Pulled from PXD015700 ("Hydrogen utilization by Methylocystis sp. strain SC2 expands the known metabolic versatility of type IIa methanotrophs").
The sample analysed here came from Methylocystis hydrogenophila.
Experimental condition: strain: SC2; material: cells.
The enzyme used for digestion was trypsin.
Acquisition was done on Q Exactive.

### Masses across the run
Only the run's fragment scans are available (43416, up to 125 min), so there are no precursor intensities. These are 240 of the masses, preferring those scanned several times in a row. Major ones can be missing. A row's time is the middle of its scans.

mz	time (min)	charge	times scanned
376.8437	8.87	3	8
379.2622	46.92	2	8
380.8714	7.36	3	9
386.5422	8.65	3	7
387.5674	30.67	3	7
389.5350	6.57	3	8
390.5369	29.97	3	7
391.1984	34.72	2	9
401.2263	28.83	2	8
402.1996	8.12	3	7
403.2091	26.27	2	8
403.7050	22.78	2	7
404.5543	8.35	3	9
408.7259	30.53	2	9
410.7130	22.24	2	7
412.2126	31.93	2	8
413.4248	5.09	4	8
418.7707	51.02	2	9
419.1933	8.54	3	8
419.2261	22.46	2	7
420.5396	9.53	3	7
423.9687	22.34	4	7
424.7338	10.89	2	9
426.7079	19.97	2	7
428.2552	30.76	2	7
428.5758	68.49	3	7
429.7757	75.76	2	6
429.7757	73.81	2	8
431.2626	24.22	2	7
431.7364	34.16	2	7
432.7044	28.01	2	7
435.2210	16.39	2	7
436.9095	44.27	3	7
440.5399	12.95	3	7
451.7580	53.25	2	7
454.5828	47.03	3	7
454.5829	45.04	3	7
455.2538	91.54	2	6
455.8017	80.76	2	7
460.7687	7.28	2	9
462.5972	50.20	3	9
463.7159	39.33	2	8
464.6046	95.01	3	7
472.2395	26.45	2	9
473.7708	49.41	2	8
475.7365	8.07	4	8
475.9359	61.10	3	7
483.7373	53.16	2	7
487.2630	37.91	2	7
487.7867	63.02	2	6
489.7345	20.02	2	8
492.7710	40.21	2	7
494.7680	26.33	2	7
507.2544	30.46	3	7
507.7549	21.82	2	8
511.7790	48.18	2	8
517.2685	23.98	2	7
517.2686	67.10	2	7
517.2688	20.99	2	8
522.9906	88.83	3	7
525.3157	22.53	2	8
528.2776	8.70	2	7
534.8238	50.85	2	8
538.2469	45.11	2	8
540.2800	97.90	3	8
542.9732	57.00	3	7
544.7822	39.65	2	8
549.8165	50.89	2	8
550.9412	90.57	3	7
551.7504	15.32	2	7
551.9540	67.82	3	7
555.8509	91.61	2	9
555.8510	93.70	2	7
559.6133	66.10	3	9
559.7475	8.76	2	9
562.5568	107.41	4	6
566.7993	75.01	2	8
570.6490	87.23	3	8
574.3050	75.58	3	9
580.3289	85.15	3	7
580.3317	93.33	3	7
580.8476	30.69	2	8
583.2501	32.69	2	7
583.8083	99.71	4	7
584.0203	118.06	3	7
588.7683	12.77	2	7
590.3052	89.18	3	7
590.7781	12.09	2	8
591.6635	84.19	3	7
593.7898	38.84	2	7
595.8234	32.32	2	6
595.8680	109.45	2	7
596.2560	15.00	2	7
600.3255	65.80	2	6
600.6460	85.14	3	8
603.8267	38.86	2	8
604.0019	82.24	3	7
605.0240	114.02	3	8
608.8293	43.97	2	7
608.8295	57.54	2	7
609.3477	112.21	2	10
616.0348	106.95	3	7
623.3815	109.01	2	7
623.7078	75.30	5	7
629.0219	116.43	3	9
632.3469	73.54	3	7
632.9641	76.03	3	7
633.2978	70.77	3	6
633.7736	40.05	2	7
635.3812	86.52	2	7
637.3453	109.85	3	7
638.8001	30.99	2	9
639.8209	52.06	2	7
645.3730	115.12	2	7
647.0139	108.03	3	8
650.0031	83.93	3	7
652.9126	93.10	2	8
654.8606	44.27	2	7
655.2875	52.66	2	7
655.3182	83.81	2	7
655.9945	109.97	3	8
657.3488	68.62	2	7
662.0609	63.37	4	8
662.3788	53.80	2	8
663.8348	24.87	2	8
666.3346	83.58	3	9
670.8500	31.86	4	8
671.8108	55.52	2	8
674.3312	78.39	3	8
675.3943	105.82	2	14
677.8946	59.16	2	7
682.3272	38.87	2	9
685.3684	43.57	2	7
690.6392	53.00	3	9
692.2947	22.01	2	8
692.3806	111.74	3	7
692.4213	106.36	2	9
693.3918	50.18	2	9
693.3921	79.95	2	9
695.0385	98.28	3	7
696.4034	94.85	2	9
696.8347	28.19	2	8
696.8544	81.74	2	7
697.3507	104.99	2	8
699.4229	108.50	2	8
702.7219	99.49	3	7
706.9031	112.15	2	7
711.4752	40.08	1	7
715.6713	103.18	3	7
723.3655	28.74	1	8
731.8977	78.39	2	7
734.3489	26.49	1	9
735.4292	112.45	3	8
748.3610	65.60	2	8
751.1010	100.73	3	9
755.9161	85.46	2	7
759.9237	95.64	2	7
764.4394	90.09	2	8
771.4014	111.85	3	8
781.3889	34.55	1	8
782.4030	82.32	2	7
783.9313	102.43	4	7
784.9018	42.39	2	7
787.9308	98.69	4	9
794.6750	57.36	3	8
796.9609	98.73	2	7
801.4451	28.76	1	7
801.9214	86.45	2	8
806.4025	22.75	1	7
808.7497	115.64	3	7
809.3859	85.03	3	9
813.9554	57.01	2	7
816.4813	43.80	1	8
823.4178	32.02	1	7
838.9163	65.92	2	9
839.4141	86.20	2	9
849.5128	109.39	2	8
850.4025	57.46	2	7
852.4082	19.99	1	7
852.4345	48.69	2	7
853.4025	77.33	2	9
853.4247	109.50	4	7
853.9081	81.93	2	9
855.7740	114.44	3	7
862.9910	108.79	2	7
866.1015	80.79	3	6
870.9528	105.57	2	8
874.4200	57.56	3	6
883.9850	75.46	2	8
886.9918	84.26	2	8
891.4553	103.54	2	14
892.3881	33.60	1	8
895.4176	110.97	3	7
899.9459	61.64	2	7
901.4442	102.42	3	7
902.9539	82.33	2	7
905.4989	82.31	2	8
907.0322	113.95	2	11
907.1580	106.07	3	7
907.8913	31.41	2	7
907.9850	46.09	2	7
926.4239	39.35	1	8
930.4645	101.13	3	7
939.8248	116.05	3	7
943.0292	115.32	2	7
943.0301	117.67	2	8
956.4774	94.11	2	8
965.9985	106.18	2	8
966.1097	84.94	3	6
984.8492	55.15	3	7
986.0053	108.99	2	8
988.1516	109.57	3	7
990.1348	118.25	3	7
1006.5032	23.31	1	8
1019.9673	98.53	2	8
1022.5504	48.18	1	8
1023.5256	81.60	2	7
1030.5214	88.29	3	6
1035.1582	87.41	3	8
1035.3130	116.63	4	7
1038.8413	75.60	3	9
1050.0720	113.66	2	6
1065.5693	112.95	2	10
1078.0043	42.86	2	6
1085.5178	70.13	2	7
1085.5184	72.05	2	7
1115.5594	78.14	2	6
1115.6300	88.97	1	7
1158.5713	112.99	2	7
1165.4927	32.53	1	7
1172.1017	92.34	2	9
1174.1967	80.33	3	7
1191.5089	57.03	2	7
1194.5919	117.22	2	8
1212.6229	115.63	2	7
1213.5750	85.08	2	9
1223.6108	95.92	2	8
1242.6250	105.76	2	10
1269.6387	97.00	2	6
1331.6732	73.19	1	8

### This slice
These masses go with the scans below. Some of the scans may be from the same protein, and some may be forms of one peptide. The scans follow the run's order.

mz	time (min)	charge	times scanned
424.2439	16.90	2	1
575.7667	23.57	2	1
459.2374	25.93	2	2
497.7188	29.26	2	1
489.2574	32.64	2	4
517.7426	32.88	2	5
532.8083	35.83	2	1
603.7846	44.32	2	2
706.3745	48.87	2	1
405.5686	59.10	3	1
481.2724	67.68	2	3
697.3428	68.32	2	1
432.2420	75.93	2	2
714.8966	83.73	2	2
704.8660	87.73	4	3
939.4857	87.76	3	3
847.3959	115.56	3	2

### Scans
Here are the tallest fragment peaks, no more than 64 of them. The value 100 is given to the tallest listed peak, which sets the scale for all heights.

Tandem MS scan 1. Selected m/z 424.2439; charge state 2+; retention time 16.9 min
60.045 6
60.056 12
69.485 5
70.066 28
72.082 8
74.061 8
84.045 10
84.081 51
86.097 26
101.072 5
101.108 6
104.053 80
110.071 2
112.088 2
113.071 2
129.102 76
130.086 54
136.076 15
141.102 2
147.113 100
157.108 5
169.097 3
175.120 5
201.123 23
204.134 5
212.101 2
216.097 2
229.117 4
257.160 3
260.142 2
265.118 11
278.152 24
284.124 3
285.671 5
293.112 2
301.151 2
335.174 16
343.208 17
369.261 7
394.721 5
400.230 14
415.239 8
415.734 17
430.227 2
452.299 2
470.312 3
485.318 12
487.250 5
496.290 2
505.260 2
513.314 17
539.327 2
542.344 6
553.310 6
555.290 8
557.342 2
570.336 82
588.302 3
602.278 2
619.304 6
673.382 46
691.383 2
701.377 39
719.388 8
Peptide: RATALGMK, 98%
Matched peaks: immonium T (74.061); immonium K-NH3 (84.081); immonium L/I (86.097); immonium K (101.108); immonium M (104.053); immonium R-NH3 (112.088); y1-H2O (129.102); y1-NH3 (130.086); y1 (147.113); b5²⁺ (257.160); y2-H2O (260.142); y2 (278.152); b6²⁺ (285.671); y3 (335.174); b4 (400.230); parent-H2O²⁺ (415.239); parent-NH3²⁺ (415.734); a5 (485.318); b5-NH3 (496.290); b5 (513.314); a6 (542.344); b6-NH3 (553.310); b6 (570.336); a7 (673.382); y7 (691.383); b7 (701.377)

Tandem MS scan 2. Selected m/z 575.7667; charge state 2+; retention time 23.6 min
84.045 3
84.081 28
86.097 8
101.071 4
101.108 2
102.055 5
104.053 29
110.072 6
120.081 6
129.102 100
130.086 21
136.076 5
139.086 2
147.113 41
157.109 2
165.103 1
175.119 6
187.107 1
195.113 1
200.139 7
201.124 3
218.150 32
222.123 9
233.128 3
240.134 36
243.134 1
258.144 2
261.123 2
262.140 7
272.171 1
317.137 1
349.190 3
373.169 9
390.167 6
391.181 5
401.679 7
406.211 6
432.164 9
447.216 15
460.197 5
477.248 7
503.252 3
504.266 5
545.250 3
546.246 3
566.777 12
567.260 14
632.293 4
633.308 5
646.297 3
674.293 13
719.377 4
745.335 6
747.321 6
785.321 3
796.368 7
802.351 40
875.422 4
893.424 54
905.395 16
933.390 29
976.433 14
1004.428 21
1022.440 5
Peptide: RC(cam)DLEAGMAK, 90%
Matched peaks: immonium E-H2O (84.045); immonium K-NH3 (84.081); immonium L/I (86.097); immonium K (101.108); immonium E (102.055); immonium M (104.053); y1-H2O (129.102); y1-NH3 (130.086); y1 (147.113); y2-H2O (200.139); y2-NH3 (201.124); y2 (218.150); int(LE) (243.134); b2 (317.137); y3 (349.190); b6²⁺ (373.169); b7²⁺ (401.679); y4 (406.211); b3 (432.164); y5 (477.248); b4 (545.250); parent-NH3²⁺ (567.260); a5 (646.297); b5 (674.293); y7 (719.377); b6 (745.335); b7-NH3 (785.321); b7 (802.351); a8 (905.395); b8 (933.390); a9 (976.433); b9 (1004.428)

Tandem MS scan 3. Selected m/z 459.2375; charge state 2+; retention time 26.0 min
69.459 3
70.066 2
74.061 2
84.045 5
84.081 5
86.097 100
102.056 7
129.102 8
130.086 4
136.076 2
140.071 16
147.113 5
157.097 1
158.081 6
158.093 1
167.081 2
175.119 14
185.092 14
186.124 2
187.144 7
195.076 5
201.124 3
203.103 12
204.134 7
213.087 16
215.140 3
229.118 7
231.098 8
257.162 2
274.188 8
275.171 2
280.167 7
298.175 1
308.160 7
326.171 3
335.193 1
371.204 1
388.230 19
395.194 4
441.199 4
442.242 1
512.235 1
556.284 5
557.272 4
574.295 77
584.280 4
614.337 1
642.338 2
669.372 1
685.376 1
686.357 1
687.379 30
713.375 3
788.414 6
Peptide: ETLDANVR, 99%
Matched peaks: immonium T (74.061); immonium E-H2O (84.045); immonium L/I (86.097); a1 (102.056); y1-NH3 (158.093); y1 (175.119); int(TL-CO) (187.144); int(LD-CO) (201.124); a2 (203.103); b2-H2O (213.087); int(TL) (215.140); int(LD) (229.118); b2 (231.098); y2-NH3 (257.162); y2 (274.188); b3-H2O (326.171); y3-NH3 (371.204); y3 (388.230); b4-H2O (441.199); y4-NH3 (442.242); b5-H2O (512.235); y5-H2O (556.284); y5-NH3 (557.272); y5 (574.295); y6-H2O (669.372); y6 (687.379)

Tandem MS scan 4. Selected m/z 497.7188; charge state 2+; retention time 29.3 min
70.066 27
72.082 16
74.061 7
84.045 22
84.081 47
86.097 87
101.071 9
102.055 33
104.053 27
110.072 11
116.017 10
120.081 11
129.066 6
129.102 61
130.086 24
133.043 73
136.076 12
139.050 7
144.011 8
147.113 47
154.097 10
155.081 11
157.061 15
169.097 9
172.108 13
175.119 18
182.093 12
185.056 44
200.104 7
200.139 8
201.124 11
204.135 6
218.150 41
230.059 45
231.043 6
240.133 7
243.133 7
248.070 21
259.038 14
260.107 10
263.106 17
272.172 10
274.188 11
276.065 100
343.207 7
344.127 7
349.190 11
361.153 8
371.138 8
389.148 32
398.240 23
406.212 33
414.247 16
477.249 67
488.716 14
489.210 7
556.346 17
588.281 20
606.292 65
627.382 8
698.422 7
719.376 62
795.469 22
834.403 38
Against scan 2, this peptide measures about 156.10 Da lighter. Recurring here: scan 2's y1, y2, y3, y4, y5 and y7. Moved by the same mass: scan 2's b3 to 276.065 (b2 here), b4 to 389.148 (b3 here).
Peptide: C(cam)DLEAGMAK, 99%
Matched peaks: immonium E-H2O (84.045); immonium K-NH3 (84.081); immonium L/I (86.097); int(AG-CO) (101.071); immonium E (102.055); immonium M (104.053); int(AG) (129.066); y1-H2O (129.102); y1-NH3 (130.086); a1 (133.043); y1 (147.113); y2-H2O (200.139); y2-NH3 (201.124); y2 (218.150); int(LE) (243.133); a2 (248.070); int(AGM) (260.107); b2 (276.065); y3 (349.190); a3 (361.153); b3-H2O (371.138); b3 (389.148); y4 (406.212); y5 (477.249); parent-H2O²⁺ (488.716); parent-NH3²⁺ (489.210); y6-H2O (588.281); y6 (606.292); y7 (719.376); y8 (834.403)

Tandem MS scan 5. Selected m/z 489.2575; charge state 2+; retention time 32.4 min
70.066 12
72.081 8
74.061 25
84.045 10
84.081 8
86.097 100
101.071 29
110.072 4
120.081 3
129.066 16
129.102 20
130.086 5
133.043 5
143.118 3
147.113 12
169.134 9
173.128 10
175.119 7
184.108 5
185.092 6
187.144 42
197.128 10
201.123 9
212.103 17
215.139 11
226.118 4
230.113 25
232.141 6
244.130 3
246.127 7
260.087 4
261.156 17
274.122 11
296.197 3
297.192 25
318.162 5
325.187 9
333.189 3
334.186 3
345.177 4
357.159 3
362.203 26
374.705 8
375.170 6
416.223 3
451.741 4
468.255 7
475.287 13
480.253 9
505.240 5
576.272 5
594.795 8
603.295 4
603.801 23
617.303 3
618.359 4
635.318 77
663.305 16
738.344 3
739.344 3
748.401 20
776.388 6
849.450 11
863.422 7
Peptide: GATIC(cam)ITNK, 99%
Matched peaks: immonium T (74.061); immonium K-NH3 (84.081); immonium L/I (86.097); a2 (101.071); b2 (129.066); y1-H2O (129.102); y1-NH3 (130.086); immonium C(cam) (133.043); y1 (147.113); int(TI-CO) (187.144); int(TI-H2O) (197.128); b3-H2O (212.103); int(TI) (215.139); b3 (230.113); y2-NH3 (244.130); int(IC(cam)-CO) (246.127); y2 (261.156); int(IC(cam)) (274.122); y5²⁺ (318.162); b4-H2O (325.187); y3-NH3 (345.177); int(TIC(cam)-H2O) (357.159); y3 (362.203); y6²⁺ (374.705); int(TIC(cam)) (375.170); y7-H2O²⁺ (416.223); y8-H2O²⁺ (451.741); y4 (475.287); parent-H2O²⁺ (480.253); y5-H2O (617.303); y5 (635.318); y6 (748.401); y7 (849.450)

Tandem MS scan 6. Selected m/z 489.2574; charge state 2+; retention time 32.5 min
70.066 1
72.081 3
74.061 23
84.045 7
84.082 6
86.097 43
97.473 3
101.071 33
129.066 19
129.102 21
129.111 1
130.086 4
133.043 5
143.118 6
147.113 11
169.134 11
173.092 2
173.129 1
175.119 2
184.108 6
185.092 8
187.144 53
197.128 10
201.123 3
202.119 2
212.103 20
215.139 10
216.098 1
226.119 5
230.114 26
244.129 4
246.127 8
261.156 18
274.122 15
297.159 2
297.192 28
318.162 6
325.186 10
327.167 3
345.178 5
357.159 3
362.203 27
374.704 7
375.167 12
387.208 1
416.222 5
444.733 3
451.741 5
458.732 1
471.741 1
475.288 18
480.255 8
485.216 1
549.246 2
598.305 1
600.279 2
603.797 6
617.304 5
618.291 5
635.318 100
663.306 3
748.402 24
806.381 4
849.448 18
Same precursor as scan 5 and at about the same time. Recurring here: scan 5's y2, y3, y4, y5, y5²⁺, y6, y6²⁺ and y7.
Peptide: GATIC(cam)ITNK, 99%
Matched peaks: immonium T (74.061); immonium K-NH3 (84.082); immonium L/I (86.097); a2 (101.071); b2 (129.066); y1-H2O (129.102); y1-NH3 (130.086); immonium C(cam) (133.043); y1 (147.113); int(AT) (173.092); int(TI-CO) (187.144); int(TI-H2O) (197.128); a3 (202.119); b3-H2O (212.103); int(TI) (215.139); int(TN) (216.098); b3 (230.114); y2-NH3 (244.129); int(IC(cam)-CO) (246.127); y2 (261.156); int(IC(cam)) (274.122); y5²⁺ (318.162); b4-H2O (325.186); y3-NH3 (345.178); int(TIC(cam)-H2O) (357.159); y3 (362.203); y6²⁺ (374.704); int(TIC(cam)) (375.167); int(IC(cam)I) (387.208); y7-H2O²⁺ (416.222); y8-H2O²⁺ (451.741); y4 (475.288); parent-H2O²⁺ (480.255); b5-H2O (485.216); b6-H2O (598.305); y5-H2O (617.304); y5-NH3 (618.291); y5 (635.318); y6 (748.402); y7 (849.448)

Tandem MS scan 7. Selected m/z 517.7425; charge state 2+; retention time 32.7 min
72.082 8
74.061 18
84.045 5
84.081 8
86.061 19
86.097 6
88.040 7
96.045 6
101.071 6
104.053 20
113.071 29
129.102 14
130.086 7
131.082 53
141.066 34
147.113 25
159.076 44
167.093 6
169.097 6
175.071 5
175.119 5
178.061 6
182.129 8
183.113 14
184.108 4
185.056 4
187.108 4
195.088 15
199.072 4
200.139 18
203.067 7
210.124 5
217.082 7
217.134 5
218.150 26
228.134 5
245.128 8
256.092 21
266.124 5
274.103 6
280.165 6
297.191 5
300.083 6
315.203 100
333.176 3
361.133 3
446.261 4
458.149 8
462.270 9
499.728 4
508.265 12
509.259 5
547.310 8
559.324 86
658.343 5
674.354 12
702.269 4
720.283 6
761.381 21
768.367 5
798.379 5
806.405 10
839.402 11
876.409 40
Peptide: GTDSDPFPAK, 99%
Matched peaks: immonium T (74.061); immonium K-NH3 (84.081); immonium D (88.040); y1-H2O (129.102); y1-NH3 (130.086); a2 (131.082); b2-H2O (141.066); y1 (147.113); b2 (159.076); int(PA) (169.097); int(DS-CO) (175.071); int(DS-H2O) (185.056); int(TD-H2O) (199.072); y2-H2O (200.139); int(DS) (203.067); int(TD) (217.082); int(PF-CO) (217.134); y2 (218.150); int(PF) (245.128); b3-H2O (256.092); b3 (274.103); y5²⁺ (280.165); y3-H2O (297.191); y3 (315.203); b4 (361.133); b5-H2O (458.149); y4 (462.270); y5 (559.324); y6 (674.354); b7-H2O (702.269); b7 (720.283); y7 (761.381); y8 (876.409)

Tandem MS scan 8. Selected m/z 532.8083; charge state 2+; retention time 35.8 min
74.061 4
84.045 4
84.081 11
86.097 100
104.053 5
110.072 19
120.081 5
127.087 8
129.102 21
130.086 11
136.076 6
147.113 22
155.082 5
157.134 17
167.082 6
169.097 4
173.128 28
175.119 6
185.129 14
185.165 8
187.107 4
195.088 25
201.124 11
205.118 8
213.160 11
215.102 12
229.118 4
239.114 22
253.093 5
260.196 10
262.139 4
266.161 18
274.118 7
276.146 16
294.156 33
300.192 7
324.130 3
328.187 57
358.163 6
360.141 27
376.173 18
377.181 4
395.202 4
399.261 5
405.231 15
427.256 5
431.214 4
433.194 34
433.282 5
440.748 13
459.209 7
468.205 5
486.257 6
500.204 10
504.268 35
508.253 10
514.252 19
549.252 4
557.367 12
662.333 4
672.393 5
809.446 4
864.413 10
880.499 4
Peptide: ALAHDPVTLK, 99%
Matched peaks: immonium T (74.061); immonium K-NH3 (84.081); immonium L/I (86.097); immonium H (110.072); y1-H2O (129.102); y1-NH3 (130.086); y1 (147.113); a2 (157.134); int(VT-CO) (173.128); b2 (185.129); int(VT) (201.124); int(HD) (253.093); y2 (260.196); int(AHD) (324.130); y6-NH3²⁺ (328.187); y7²⁺ (405.231); y8²⁺ (440.748); b5 (508.253); y5 (557.367); y6 (672.393); y7 (809.446)

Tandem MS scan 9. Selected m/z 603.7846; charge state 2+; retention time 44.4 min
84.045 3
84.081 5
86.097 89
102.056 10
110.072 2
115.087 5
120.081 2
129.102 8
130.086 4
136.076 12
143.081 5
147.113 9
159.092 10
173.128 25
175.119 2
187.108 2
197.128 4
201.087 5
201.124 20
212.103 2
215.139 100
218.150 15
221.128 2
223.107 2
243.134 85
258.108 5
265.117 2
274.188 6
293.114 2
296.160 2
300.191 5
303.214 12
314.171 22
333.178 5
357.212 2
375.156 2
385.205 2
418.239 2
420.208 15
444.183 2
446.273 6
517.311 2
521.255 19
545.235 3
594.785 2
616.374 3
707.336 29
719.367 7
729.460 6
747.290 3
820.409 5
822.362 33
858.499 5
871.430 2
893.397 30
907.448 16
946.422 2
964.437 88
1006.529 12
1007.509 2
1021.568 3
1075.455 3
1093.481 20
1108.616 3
Peptide: LEAADWTSDAK, 99%
Matched peaks: immonium E-H2O (84.045); immonium K-NH3 (84.081); immonium L/I (86.097); immonium E (102.056); int(AA-CO) (115.087); y1-H2O (129.102); y1-NH3 (130.086); int(AA) (143.081); y1 (147.113); immonium W (159.092); int(EA) (201.087); y2-NH3 (201.124); a2 (215.139); y2 (218.150); b2 (243.134); int(AAD) (258.108); b3-H2O (296.160); b3 (314.171); y3 (333.178); a4 (357.212); b4 (385.205); y4 (420.208); y5 (521.255); parent-H2O²⁺ (594.785); y6 (707.336); y7 (822.362); y8 (893.397); y9-H2O (946.422); y9 (964.437); y10 (1093.481)
Likely co-fragmented peptide: VSYELVVDKR, charge 2, m/z 604.34; its peaks: y1 (175.119); b2 (187.108); y2 (303.214); y3 (418.239); y4 (517.311); y5 (616.374); y6 (729.460); y7 (858.499); y8 (1021.568)

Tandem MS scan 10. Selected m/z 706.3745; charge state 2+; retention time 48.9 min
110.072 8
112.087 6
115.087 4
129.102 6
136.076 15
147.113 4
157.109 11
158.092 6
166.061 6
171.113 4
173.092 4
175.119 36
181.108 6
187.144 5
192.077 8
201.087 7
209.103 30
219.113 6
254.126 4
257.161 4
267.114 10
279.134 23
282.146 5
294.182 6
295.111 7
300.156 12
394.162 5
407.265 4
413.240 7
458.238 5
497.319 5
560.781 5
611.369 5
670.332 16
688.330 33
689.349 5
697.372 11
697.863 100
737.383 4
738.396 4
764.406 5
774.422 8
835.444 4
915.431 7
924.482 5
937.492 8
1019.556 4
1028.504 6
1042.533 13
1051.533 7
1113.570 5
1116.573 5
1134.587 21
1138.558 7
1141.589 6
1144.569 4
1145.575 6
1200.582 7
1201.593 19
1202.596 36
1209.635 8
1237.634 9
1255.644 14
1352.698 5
Peptide: no peptide assigned

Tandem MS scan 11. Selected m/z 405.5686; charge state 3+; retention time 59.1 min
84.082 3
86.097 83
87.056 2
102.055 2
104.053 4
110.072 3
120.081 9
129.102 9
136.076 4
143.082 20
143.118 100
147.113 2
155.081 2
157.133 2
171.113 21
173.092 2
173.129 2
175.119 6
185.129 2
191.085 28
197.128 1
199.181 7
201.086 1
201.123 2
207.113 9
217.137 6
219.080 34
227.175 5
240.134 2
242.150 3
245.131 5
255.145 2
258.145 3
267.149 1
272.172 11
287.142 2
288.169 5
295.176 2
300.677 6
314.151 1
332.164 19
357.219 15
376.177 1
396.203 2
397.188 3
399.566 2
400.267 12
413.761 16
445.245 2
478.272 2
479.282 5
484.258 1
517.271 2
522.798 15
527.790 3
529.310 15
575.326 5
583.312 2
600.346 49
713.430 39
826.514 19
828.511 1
Peptide: GLSMLLAEKPR, 99%
Matched peaks: immonium K-NH3 (84.082); immonium L/I (86.097); immonium E (102.055); immonium M (104.053); a2 (143.118); int(LA-CO) (157.133); b2 (171.113); int(AE-CO) (173.092); int(LS-CO) (173.129); y1 (175.119); int(LA) (185.129); int(SM-CO) (191.085); int(LL-CO) (199.181); int(AE) (201.086); int(LS) (201.123); int(ML-CO) (217.137); int(SM) (219.080); int(LL) (227.175); b3-H2O (240.134); int(ML) (245.131); y2-NH3 (255.145); b3 (258.145); y2 (272.172); y5²⁺ (300.677); int(LSM-H2O) (314.151); int(LSM) (332.164); y6²⁺ (357.219); parent-H2O³⁺ (399.566); y3 (400.267); y7²⁺ (413.761); int(LSML) (445.245); y8²⁺ (479.282); b5-H2O (484.258); y9²⁺ (522.798); y4 (529.310); y5 (600.346); y6 (713.430); y7 (826.514)

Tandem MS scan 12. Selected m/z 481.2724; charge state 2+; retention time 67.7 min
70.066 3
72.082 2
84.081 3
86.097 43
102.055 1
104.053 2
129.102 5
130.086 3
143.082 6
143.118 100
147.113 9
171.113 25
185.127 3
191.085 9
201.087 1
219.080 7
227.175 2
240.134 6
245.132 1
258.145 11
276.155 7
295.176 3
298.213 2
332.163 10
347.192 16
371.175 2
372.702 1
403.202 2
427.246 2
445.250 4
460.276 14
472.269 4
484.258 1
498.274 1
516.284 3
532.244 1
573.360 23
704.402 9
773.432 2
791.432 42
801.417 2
Against scan 11, the neutral mass is about 253.15 Da lighter. The peaks in common include that scan's b2 and b3. Moved by the same mass: scan 11's y3 to 147.113 (y1 here), y4 to 276.155 (y2 here), y5 to 347.192 (y3 here), y6 to 460.276 (y4 here), y7 to 573.360 (y5 here).
Peptide: GLSMLLAEK, 99%
Matched peaks: immonium K-NH3 (84.081); immonium L/I (86.097); immonium E (102.055); immonium M (104.053); y1-H2O (129.102); y1-NH3 (130.086); a2 (143.118); y1 (147.113); b2 (171.113); int(LA) (185.127); int(SM-CO) (191.085); int(AE) (201.087); int(SM) (219.080); int(LL) (227.175); b3-H2O (240.134); int(ML) (245.132); b3 (258.145); y2 (276.155); int(LLA) (298.213); int(LSM) (332.163); y3 (347.192); b4-H2O (371.175); int(LSML) (445.250); y4 (460.276); parent-H2O²⁺ (472.269); b5-H2O (484.258); y5 (573.360); y6 (704.402); y7 (791.432)

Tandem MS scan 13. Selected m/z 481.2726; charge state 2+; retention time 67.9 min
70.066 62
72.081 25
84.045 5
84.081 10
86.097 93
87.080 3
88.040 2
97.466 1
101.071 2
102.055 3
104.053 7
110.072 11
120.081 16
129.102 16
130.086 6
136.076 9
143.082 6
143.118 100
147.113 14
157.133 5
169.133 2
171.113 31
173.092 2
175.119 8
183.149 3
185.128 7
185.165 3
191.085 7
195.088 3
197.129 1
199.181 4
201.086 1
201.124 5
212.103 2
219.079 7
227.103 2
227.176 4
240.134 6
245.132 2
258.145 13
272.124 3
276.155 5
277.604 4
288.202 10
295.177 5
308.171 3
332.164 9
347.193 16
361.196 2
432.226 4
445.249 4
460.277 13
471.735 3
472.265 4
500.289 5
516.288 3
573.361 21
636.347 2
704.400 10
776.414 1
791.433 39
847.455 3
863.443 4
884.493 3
The same precursor as scan 12 and at about the same time. The peaks in common include scan 12's b3, y1, y2, y3, y4, y5, y6 and y7.
Peptide: GLSMLLAEK, 99%
Matched peaks: immonium E-H2O (84.045); immonium K-NH3 (84.081); immonium L/I (86.097); immonium E (102.055); immonium M (104.053); y1-H2O (129.102); y1-NH3 (130.086); a2 (143.118); y1 (147.113); int(LA-CO) (157.133); b2 (171.113); int(AE-CO) (173.092); int(LA) (185.128); int(SM-CO) (191.085); int(LL-CO) (199.181); int(AE) (201.086); int(LS) (201.124); int(SM) (219.079); int(LL) (227.176); b3-H2O (240.134); int(ML) (245.132); b3 (258.145); y2 (276.155); int(LSM) (332.164); y3 (347.193); int(LSML) (445.249); y4 (460.277); parent-H2O²⁺ (472.265); y5 (573.361); y6 (704.400); y7 (791.433)

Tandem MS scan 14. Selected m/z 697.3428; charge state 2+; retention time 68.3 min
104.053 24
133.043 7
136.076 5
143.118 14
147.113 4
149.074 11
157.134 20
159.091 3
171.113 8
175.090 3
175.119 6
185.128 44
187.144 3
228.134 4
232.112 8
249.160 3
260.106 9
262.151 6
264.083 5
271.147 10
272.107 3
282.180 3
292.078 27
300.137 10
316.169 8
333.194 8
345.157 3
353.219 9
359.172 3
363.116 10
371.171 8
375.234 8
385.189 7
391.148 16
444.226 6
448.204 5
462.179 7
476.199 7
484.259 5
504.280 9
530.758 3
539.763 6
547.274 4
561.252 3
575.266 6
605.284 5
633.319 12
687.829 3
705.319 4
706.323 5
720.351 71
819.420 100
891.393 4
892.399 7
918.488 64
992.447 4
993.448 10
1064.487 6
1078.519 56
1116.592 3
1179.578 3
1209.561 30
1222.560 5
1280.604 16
Peptide: IAMC(cam)VVSEELSR, 99%
Matched peaks: immonium M (104.053); immonium C(cam) (133.043); a2 (157.134); y1 (175.119); b2 (185.128); int(C(cam)V-CO) (232.112); int(C(cam)V) (260.106); y2 (262.151); int(MC(cam)-CO) (264.083); int(MC(cam)) (292.078); b3 (316.169); int(C(cam)VV) (359.172); int(AMC(cam)) (363.116); y3 (375.234); int(MC(cam)V) (391.148); a4 (448.204); b4 (476.199); y4 (504.280); y9-H2O²⁺ (530.758); y9²⁺ (539.763); a5 (547.274); b5 (575.266); y10²⁺ (605.284); y5 (633.319); y6 (720.351); y7 (819.420); y8 (918.488); y9 (1078.519); y10 (1209.561); y11 (1280.604)
Likely co-fragmented peptide: GLGTATWEGDAWK, charge 2, m/z 696.33; its peaks: y1 (147.113); b2 (171.113); b3 (228.134); y2 (333.194); y6 (705.319); y7 (891.393); y8 (992.447)

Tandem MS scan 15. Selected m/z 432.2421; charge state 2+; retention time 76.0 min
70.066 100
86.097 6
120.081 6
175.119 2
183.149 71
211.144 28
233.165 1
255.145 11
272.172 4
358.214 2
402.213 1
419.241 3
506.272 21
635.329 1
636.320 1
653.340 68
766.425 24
Peptide: PLFSFPR, 99%
Matched peaks: immonium P (70.066); immonium L/I (86.097); immonium F (120.081); y1 (175.119); a2 (183.149); b2 (211.144); y2-NH3 (255.145); y2 (272.172); b3 (358.214); y3-NH3 (402.213); y3 (419.241); y4 (506.272); y5-H2O (635.329); y5-NH3 (636.320); y5 (653.340); y6 (766.425)

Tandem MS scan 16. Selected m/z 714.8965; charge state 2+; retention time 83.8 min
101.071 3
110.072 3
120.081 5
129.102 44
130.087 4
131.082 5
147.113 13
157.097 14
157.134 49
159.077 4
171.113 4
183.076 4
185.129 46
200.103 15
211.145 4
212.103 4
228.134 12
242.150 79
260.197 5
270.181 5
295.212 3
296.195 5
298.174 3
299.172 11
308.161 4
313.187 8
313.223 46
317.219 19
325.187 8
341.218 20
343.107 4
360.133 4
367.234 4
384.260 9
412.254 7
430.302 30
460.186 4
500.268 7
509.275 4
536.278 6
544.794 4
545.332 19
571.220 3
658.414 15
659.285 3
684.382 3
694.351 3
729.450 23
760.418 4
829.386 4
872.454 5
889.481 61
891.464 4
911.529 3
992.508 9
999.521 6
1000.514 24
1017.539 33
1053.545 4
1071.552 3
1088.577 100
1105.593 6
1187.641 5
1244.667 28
Peptide: ALGVAQC(cam)ALDLGLK, 99%
Matched peaks: immonium Q (101.071); y1-H2O (129.102); y1-NH3 (130.087); y1 (147.113); int(GV) (157.097); a2 (157.134); int(LG) (171.113); b2 (185.129); int(AQ) (200.103); int(GVA) (228.134); b3 (242.150); y2 (260.197); int(LGV) (270.181); int(VAQ) (299.172); a4 (313.223); y3 (317.219); b4 (341.218); int(AQC(cam)) (360.133); a5 (384.260); b5 (412.254); y4 (430.302); int(C(cam)ALD) (460.186); y9-H2O²⁺ (500.268); y9²⁺ (509.275); y10-NH3²⁺ (536.278); y10²⁺ (544.794); y5 (545.332); y6 (658.414); y7 (729.450); y8-NH3 (872.454); y8 (889.481); y9-H2O (999.521); y9-NH3 (1000.514); y9 (1017.539); y10-NH3 (1071.552); y10 (1088.577); y11 (1187.641); y12 (1244.667)

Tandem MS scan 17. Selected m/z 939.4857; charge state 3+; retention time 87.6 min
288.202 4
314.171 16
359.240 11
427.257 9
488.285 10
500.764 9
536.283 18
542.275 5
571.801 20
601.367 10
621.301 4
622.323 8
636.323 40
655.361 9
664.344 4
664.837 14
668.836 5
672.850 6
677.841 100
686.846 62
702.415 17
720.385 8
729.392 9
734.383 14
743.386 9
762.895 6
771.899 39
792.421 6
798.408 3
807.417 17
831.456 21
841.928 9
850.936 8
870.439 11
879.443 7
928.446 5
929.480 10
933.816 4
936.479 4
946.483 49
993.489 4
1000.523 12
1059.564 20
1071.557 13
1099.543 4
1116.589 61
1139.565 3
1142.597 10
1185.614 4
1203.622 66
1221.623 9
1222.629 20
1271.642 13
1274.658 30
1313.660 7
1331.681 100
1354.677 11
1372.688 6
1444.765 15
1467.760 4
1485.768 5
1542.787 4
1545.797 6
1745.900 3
Peptide: LAELIDHHAAAETIGASGLDETLEAIR, 99%
Matched peaks: y2 (288.202); b3 (314.171); y3 (359.240); b4 (427.257); y4 (488.285); b9²⁺ (500.764); b10²⁺ (536.283); b11²⁺ (571.801); y5 (601.367); b12²⁺ (636.323); b6 (655.361); b13-H2O²⁺ (677.841); b13²⁺ (686.846); y6 (702.415); b14-H2O²⁺ (734.383); b14²⁺ (743.386); b15-H2O²⁺ (762.895); b15²⁺ (771.899); b7 (792.421); b16-H2O²⁺ (798.408); b16²⁺ (807.417); y7 (831.456); b17-H2O²⁺ (841.928); b17²⁺ (850.936); b18-H2O²⁺ (870.439); b18²⁺ (879.443); b8 (929.480); parent-NH3³⁺ (933.816); y8 (946.483); b9 (1000.523); y9 (1059.564); b10 (1071.557); y10 (1116.589); b11 (1142.597); y11-H2O (1185.614); y11 (1203.622); b12 (1271.642); y12 (1274.658); y13-H2O (1313.660); y13 (1331.681); b13-H2O (1354.677); b13 (1372.688); y14 (1444.765); b14-H2O (1467.760); b14 (1485.768); b15 (1542.787); y17 (1745.900)

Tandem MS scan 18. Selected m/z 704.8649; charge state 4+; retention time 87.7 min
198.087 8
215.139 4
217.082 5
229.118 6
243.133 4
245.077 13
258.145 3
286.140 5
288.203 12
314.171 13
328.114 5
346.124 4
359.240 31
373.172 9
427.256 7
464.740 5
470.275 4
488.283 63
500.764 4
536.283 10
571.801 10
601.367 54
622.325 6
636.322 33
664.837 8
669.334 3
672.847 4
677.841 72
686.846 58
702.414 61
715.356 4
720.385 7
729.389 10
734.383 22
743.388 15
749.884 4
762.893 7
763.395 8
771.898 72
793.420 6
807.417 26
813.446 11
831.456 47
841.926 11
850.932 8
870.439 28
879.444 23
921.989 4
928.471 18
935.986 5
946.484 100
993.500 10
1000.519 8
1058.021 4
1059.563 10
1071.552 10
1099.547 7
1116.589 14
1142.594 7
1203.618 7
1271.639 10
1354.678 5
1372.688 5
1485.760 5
Same neutral mass as scan 17, at another charge and at about the same time. Shared peaks include that scan's y4, y5, y6, y7, y8, y9, y10 and y11.
Peptide: LAELIDHHAAAETIGASGLDETLEAIR, 99%
Matched peaks: int(TI) (215.139); int(DE-CO) (217.082); int(ID) (229.118); int(EL) (243.133); int(DE) (245.077); int(SGL) (258.145); int(GLD) (286.140); y2 (288.203); b3 (314.171); int(DET-H2O) (328.114); int(DET) (346.124); y3 (359.240); int(AAET) (373.172); b4 (427.256); y8-H2O²⁺ (464.740); y4-H2O (470.275); y4 (488.283); b9²⁺ (500.764); b10²⁺ (536.283); b11²⁺ (571.801); y5 (601.367); b12²⁺ (636.322); b13-H2O²⁺ (677.841); b13²⁺ (686.846); y6 (702.414); b14-H2O²⁺ (734.383); b14²⁺ (743.388); b15-H2O²⁺ (762.893); b15-H2O²⁺ isotope (763.395); b15²⁺ (771.898); b16²⁺ (807.417); y7-H2O (813.446); y7 (831.456); b17-H2O²⁺ (841.926); b17²⁺ (850.932); b18-H2O²⁺ (870.439); b18²⁺ (879.444); y8-H2O (928.471); b19²⁺ (935.986); y8 (946.484); b20²⁺ (993.500); b9 (1000.519); b21²⁺ (1058.021); y9 (1059.563); b10 (1071.552); y10 (1116.589); b11 (1142.594); y11 (1203.618); b12 (1271.639); b13-H2O (1354.678); b13 (1372.688); b14 (1485.760)

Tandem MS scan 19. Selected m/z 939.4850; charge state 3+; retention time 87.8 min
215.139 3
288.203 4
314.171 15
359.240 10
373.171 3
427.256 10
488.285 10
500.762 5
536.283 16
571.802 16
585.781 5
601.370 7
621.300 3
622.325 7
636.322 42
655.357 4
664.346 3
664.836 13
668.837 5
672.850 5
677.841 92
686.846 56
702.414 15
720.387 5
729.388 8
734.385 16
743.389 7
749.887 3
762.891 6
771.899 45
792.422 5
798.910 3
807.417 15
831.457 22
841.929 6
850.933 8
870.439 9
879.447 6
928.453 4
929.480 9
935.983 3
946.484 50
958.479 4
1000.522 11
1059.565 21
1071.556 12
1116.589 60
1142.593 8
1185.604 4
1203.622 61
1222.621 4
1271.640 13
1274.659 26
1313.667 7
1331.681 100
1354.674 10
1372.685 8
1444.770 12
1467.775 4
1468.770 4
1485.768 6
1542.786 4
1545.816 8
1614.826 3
The same precursor as scan 17 and at about the same time. Shared peaks include that scan's y7, y8, y9, y10, y11, y12, y13 and y14.
Peptide: LAELIDHHAAAETIGASGLDETLEAIR, 99%
Matched peaks: int(TI) (215.139); y2 (288.203); b3 (314.171); y3 (359.240); int(AAET) (373.171); b4 (427.256); y4 (488.285); b9²⁺ (500.762); b10²⁺ (536.283); b11²⁺ (571.802); y5 (601.370); b12²⁺ (636.322); b13-H2O²⁺ (677.841); b13²⁺ (686.846); y6 (702.414); b14-H2O²⁺ (734.385); b14²⁺ (743.389); b15-H2O²⁺ (762.891); b15²⁺ (771.899); b7 (792.422); b16²⁺ (807.417); y7 (831.457); b17-H2O²⁺ (841.929); b17²⁺ (850.933); b18-H2O²⁺ (870.439); b18²⁺ (879.447); b8 (929.480); b19²⁺ (935.983); y8 (946.484); b9 (1000.522); y9 (1059.565); b10 (1071.556); y10 (1116.589); b11 (1142.593); y11-H2O (1185.604); y11 (1203.622); b12 (1271.640); y12 (1274.659); y13-H2O (1313.667); y13 (1331.681); b13-H2O (1354.674); b13 (1372.685); y14 (1444.770); b14 (1485.768); b15 (1542.786); y15 (1545.816)

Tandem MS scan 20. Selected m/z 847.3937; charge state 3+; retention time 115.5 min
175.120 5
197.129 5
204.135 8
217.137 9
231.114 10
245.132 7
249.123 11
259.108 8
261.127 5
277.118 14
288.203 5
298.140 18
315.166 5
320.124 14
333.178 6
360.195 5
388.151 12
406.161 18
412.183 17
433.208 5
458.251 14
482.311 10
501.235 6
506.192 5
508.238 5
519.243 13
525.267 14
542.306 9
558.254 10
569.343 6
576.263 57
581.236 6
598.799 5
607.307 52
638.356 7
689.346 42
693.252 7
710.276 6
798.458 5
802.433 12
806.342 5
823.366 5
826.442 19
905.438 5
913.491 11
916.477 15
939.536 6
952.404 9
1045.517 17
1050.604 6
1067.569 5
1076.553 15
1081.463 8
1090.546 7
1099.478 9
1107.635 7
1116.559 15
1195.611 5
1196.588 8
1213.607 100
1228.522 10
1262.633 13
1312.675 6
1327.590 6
Peptide: EFEIGFDNFEVPAENLLGGEEGK, 90%
Matched peaks: int(VP) (197.129); y2 (204.135); a2 (249.123); b2-H2O (259.108); b2 (277.118); int(PAE) (298.140); y3-H2O (315.166); int(GFD) (320.124); y3 (333.178); b3-H2O (388.151); b3 (406.161); int(PAEN) (412.183); int(IGFD) (433.208); b4-H2O (501.235); int(DNFE) (506.192); b4 (519.243); int(PAENL) (525.267); b5-H2O (558.254); b5 (576.263); y12-NH3²⁺ (598.799); y12²⁺ (607.307); int(PAENLL) (638.356); y7 (689.346); y8 (802.433); y9 (916.477); b8 (952.404); y10 (1045.517); b9-H2O (1081.463); b9 (1099.478); y11 (1116.559); y12-H2O (1195.611); y12-NH3 (1196.588); y12 (1213.607); b10 (1228.522); y13 (1312.675); b11 (1327.590)

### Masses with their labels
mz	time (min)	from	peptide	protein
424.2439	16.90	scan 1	RATALGMK	D-2-hydroxyacid dehydrogenase (A0ABX6EJZ0)
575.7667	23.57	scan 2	RC(cam)DLEAGMAK	Acyl-CoA dehydrogenase (A0A3G8M9W1)
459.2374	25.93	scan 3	ETLDANVR	D-2-hydroxyacid dehydrogenase (A0ABX6EJZ0)
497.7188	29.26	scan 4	C(cam)DLEAGMAK	Acyl-CoA dehydrogenase (A0A3G8M9W1)
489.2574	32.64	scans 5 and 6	GATIC(cam)ITNK	D-2-hydroxyacid dehydrogenase (A0ABX6EJZ0)
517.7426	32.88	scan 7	GTDSDPFPAK	Acyl-CoA dehydrogenase (A0A3G8M9W1)
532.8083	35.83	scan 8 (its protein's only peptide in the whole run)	ALAHDPVTLK	Alkyl hydroperoxide reductase AhpD (A0A9W6LTR6) (rests on one peptide)
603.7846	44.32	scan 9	LEAADWTSDAK	Acyl-CoA dehydrogenase (A0A3G8M9W1)
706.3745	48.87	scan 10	no label	-
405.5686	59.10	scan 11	GLSMLLAEKPR	Acyl-CoA dehydrogenase (A0A3G8M9W1)
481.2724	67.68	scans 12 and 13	GLSMLLAEK	Acyl-CoA dehydrogenase (A0A3G8M9W1)
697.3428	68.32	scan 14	IAMC(cam)VVSEELSR	Acyl-CoA dehydrogenase (A0A3G8M9W1)
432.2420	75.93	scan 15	PLFSFPR	Acyl-CoA dehydrogenase (A0A3G8M9W1)
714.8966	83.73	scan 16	ALGVAQC(cam)ALDLGLK	Acyl-CoA dehydrogenase (A0A3G8M9W1)
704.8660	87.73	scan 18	LAELIDHHAAAETIGASGLDETLEAIR	Acyl-CoA dehydrogenase (A0A3G8M9W1)
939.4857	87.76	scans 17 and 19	LAELIDHHAAAETIGASGLDETLEAIR	Acyl-CoA dehydrogenase (A0A3G8M9W1)
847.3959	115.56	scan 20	EFEIGFDNFEVPAENLLGGEEGK	Acyl-CoA dehydrogenase (A0A3G8M9W1)

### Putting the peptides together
- Scans 1, 3, 5 and 6: 3 peptides of D-2-hydroxyacid dehydrogenase (F7D13_11770, A0ABX6EJZ0, Methylocystis rosea). These scans cover residues 11-18, 43-51 and 164-171 of its 313 residues.
- Scans 2, 4, 7, 9, 11, 12, 13, 14, 15, 16, 17, 18, 19 and 20: 11 peptides of Acyl-CoA dehydrogenase (EHO51_15530, A0A3G8M9W1, Methylocystis rosea). These scans cover residues 9-19, 154-180, 235-246, 348-368, 385-407, 427-440, 451-457 and 488-497 of its 557 residues.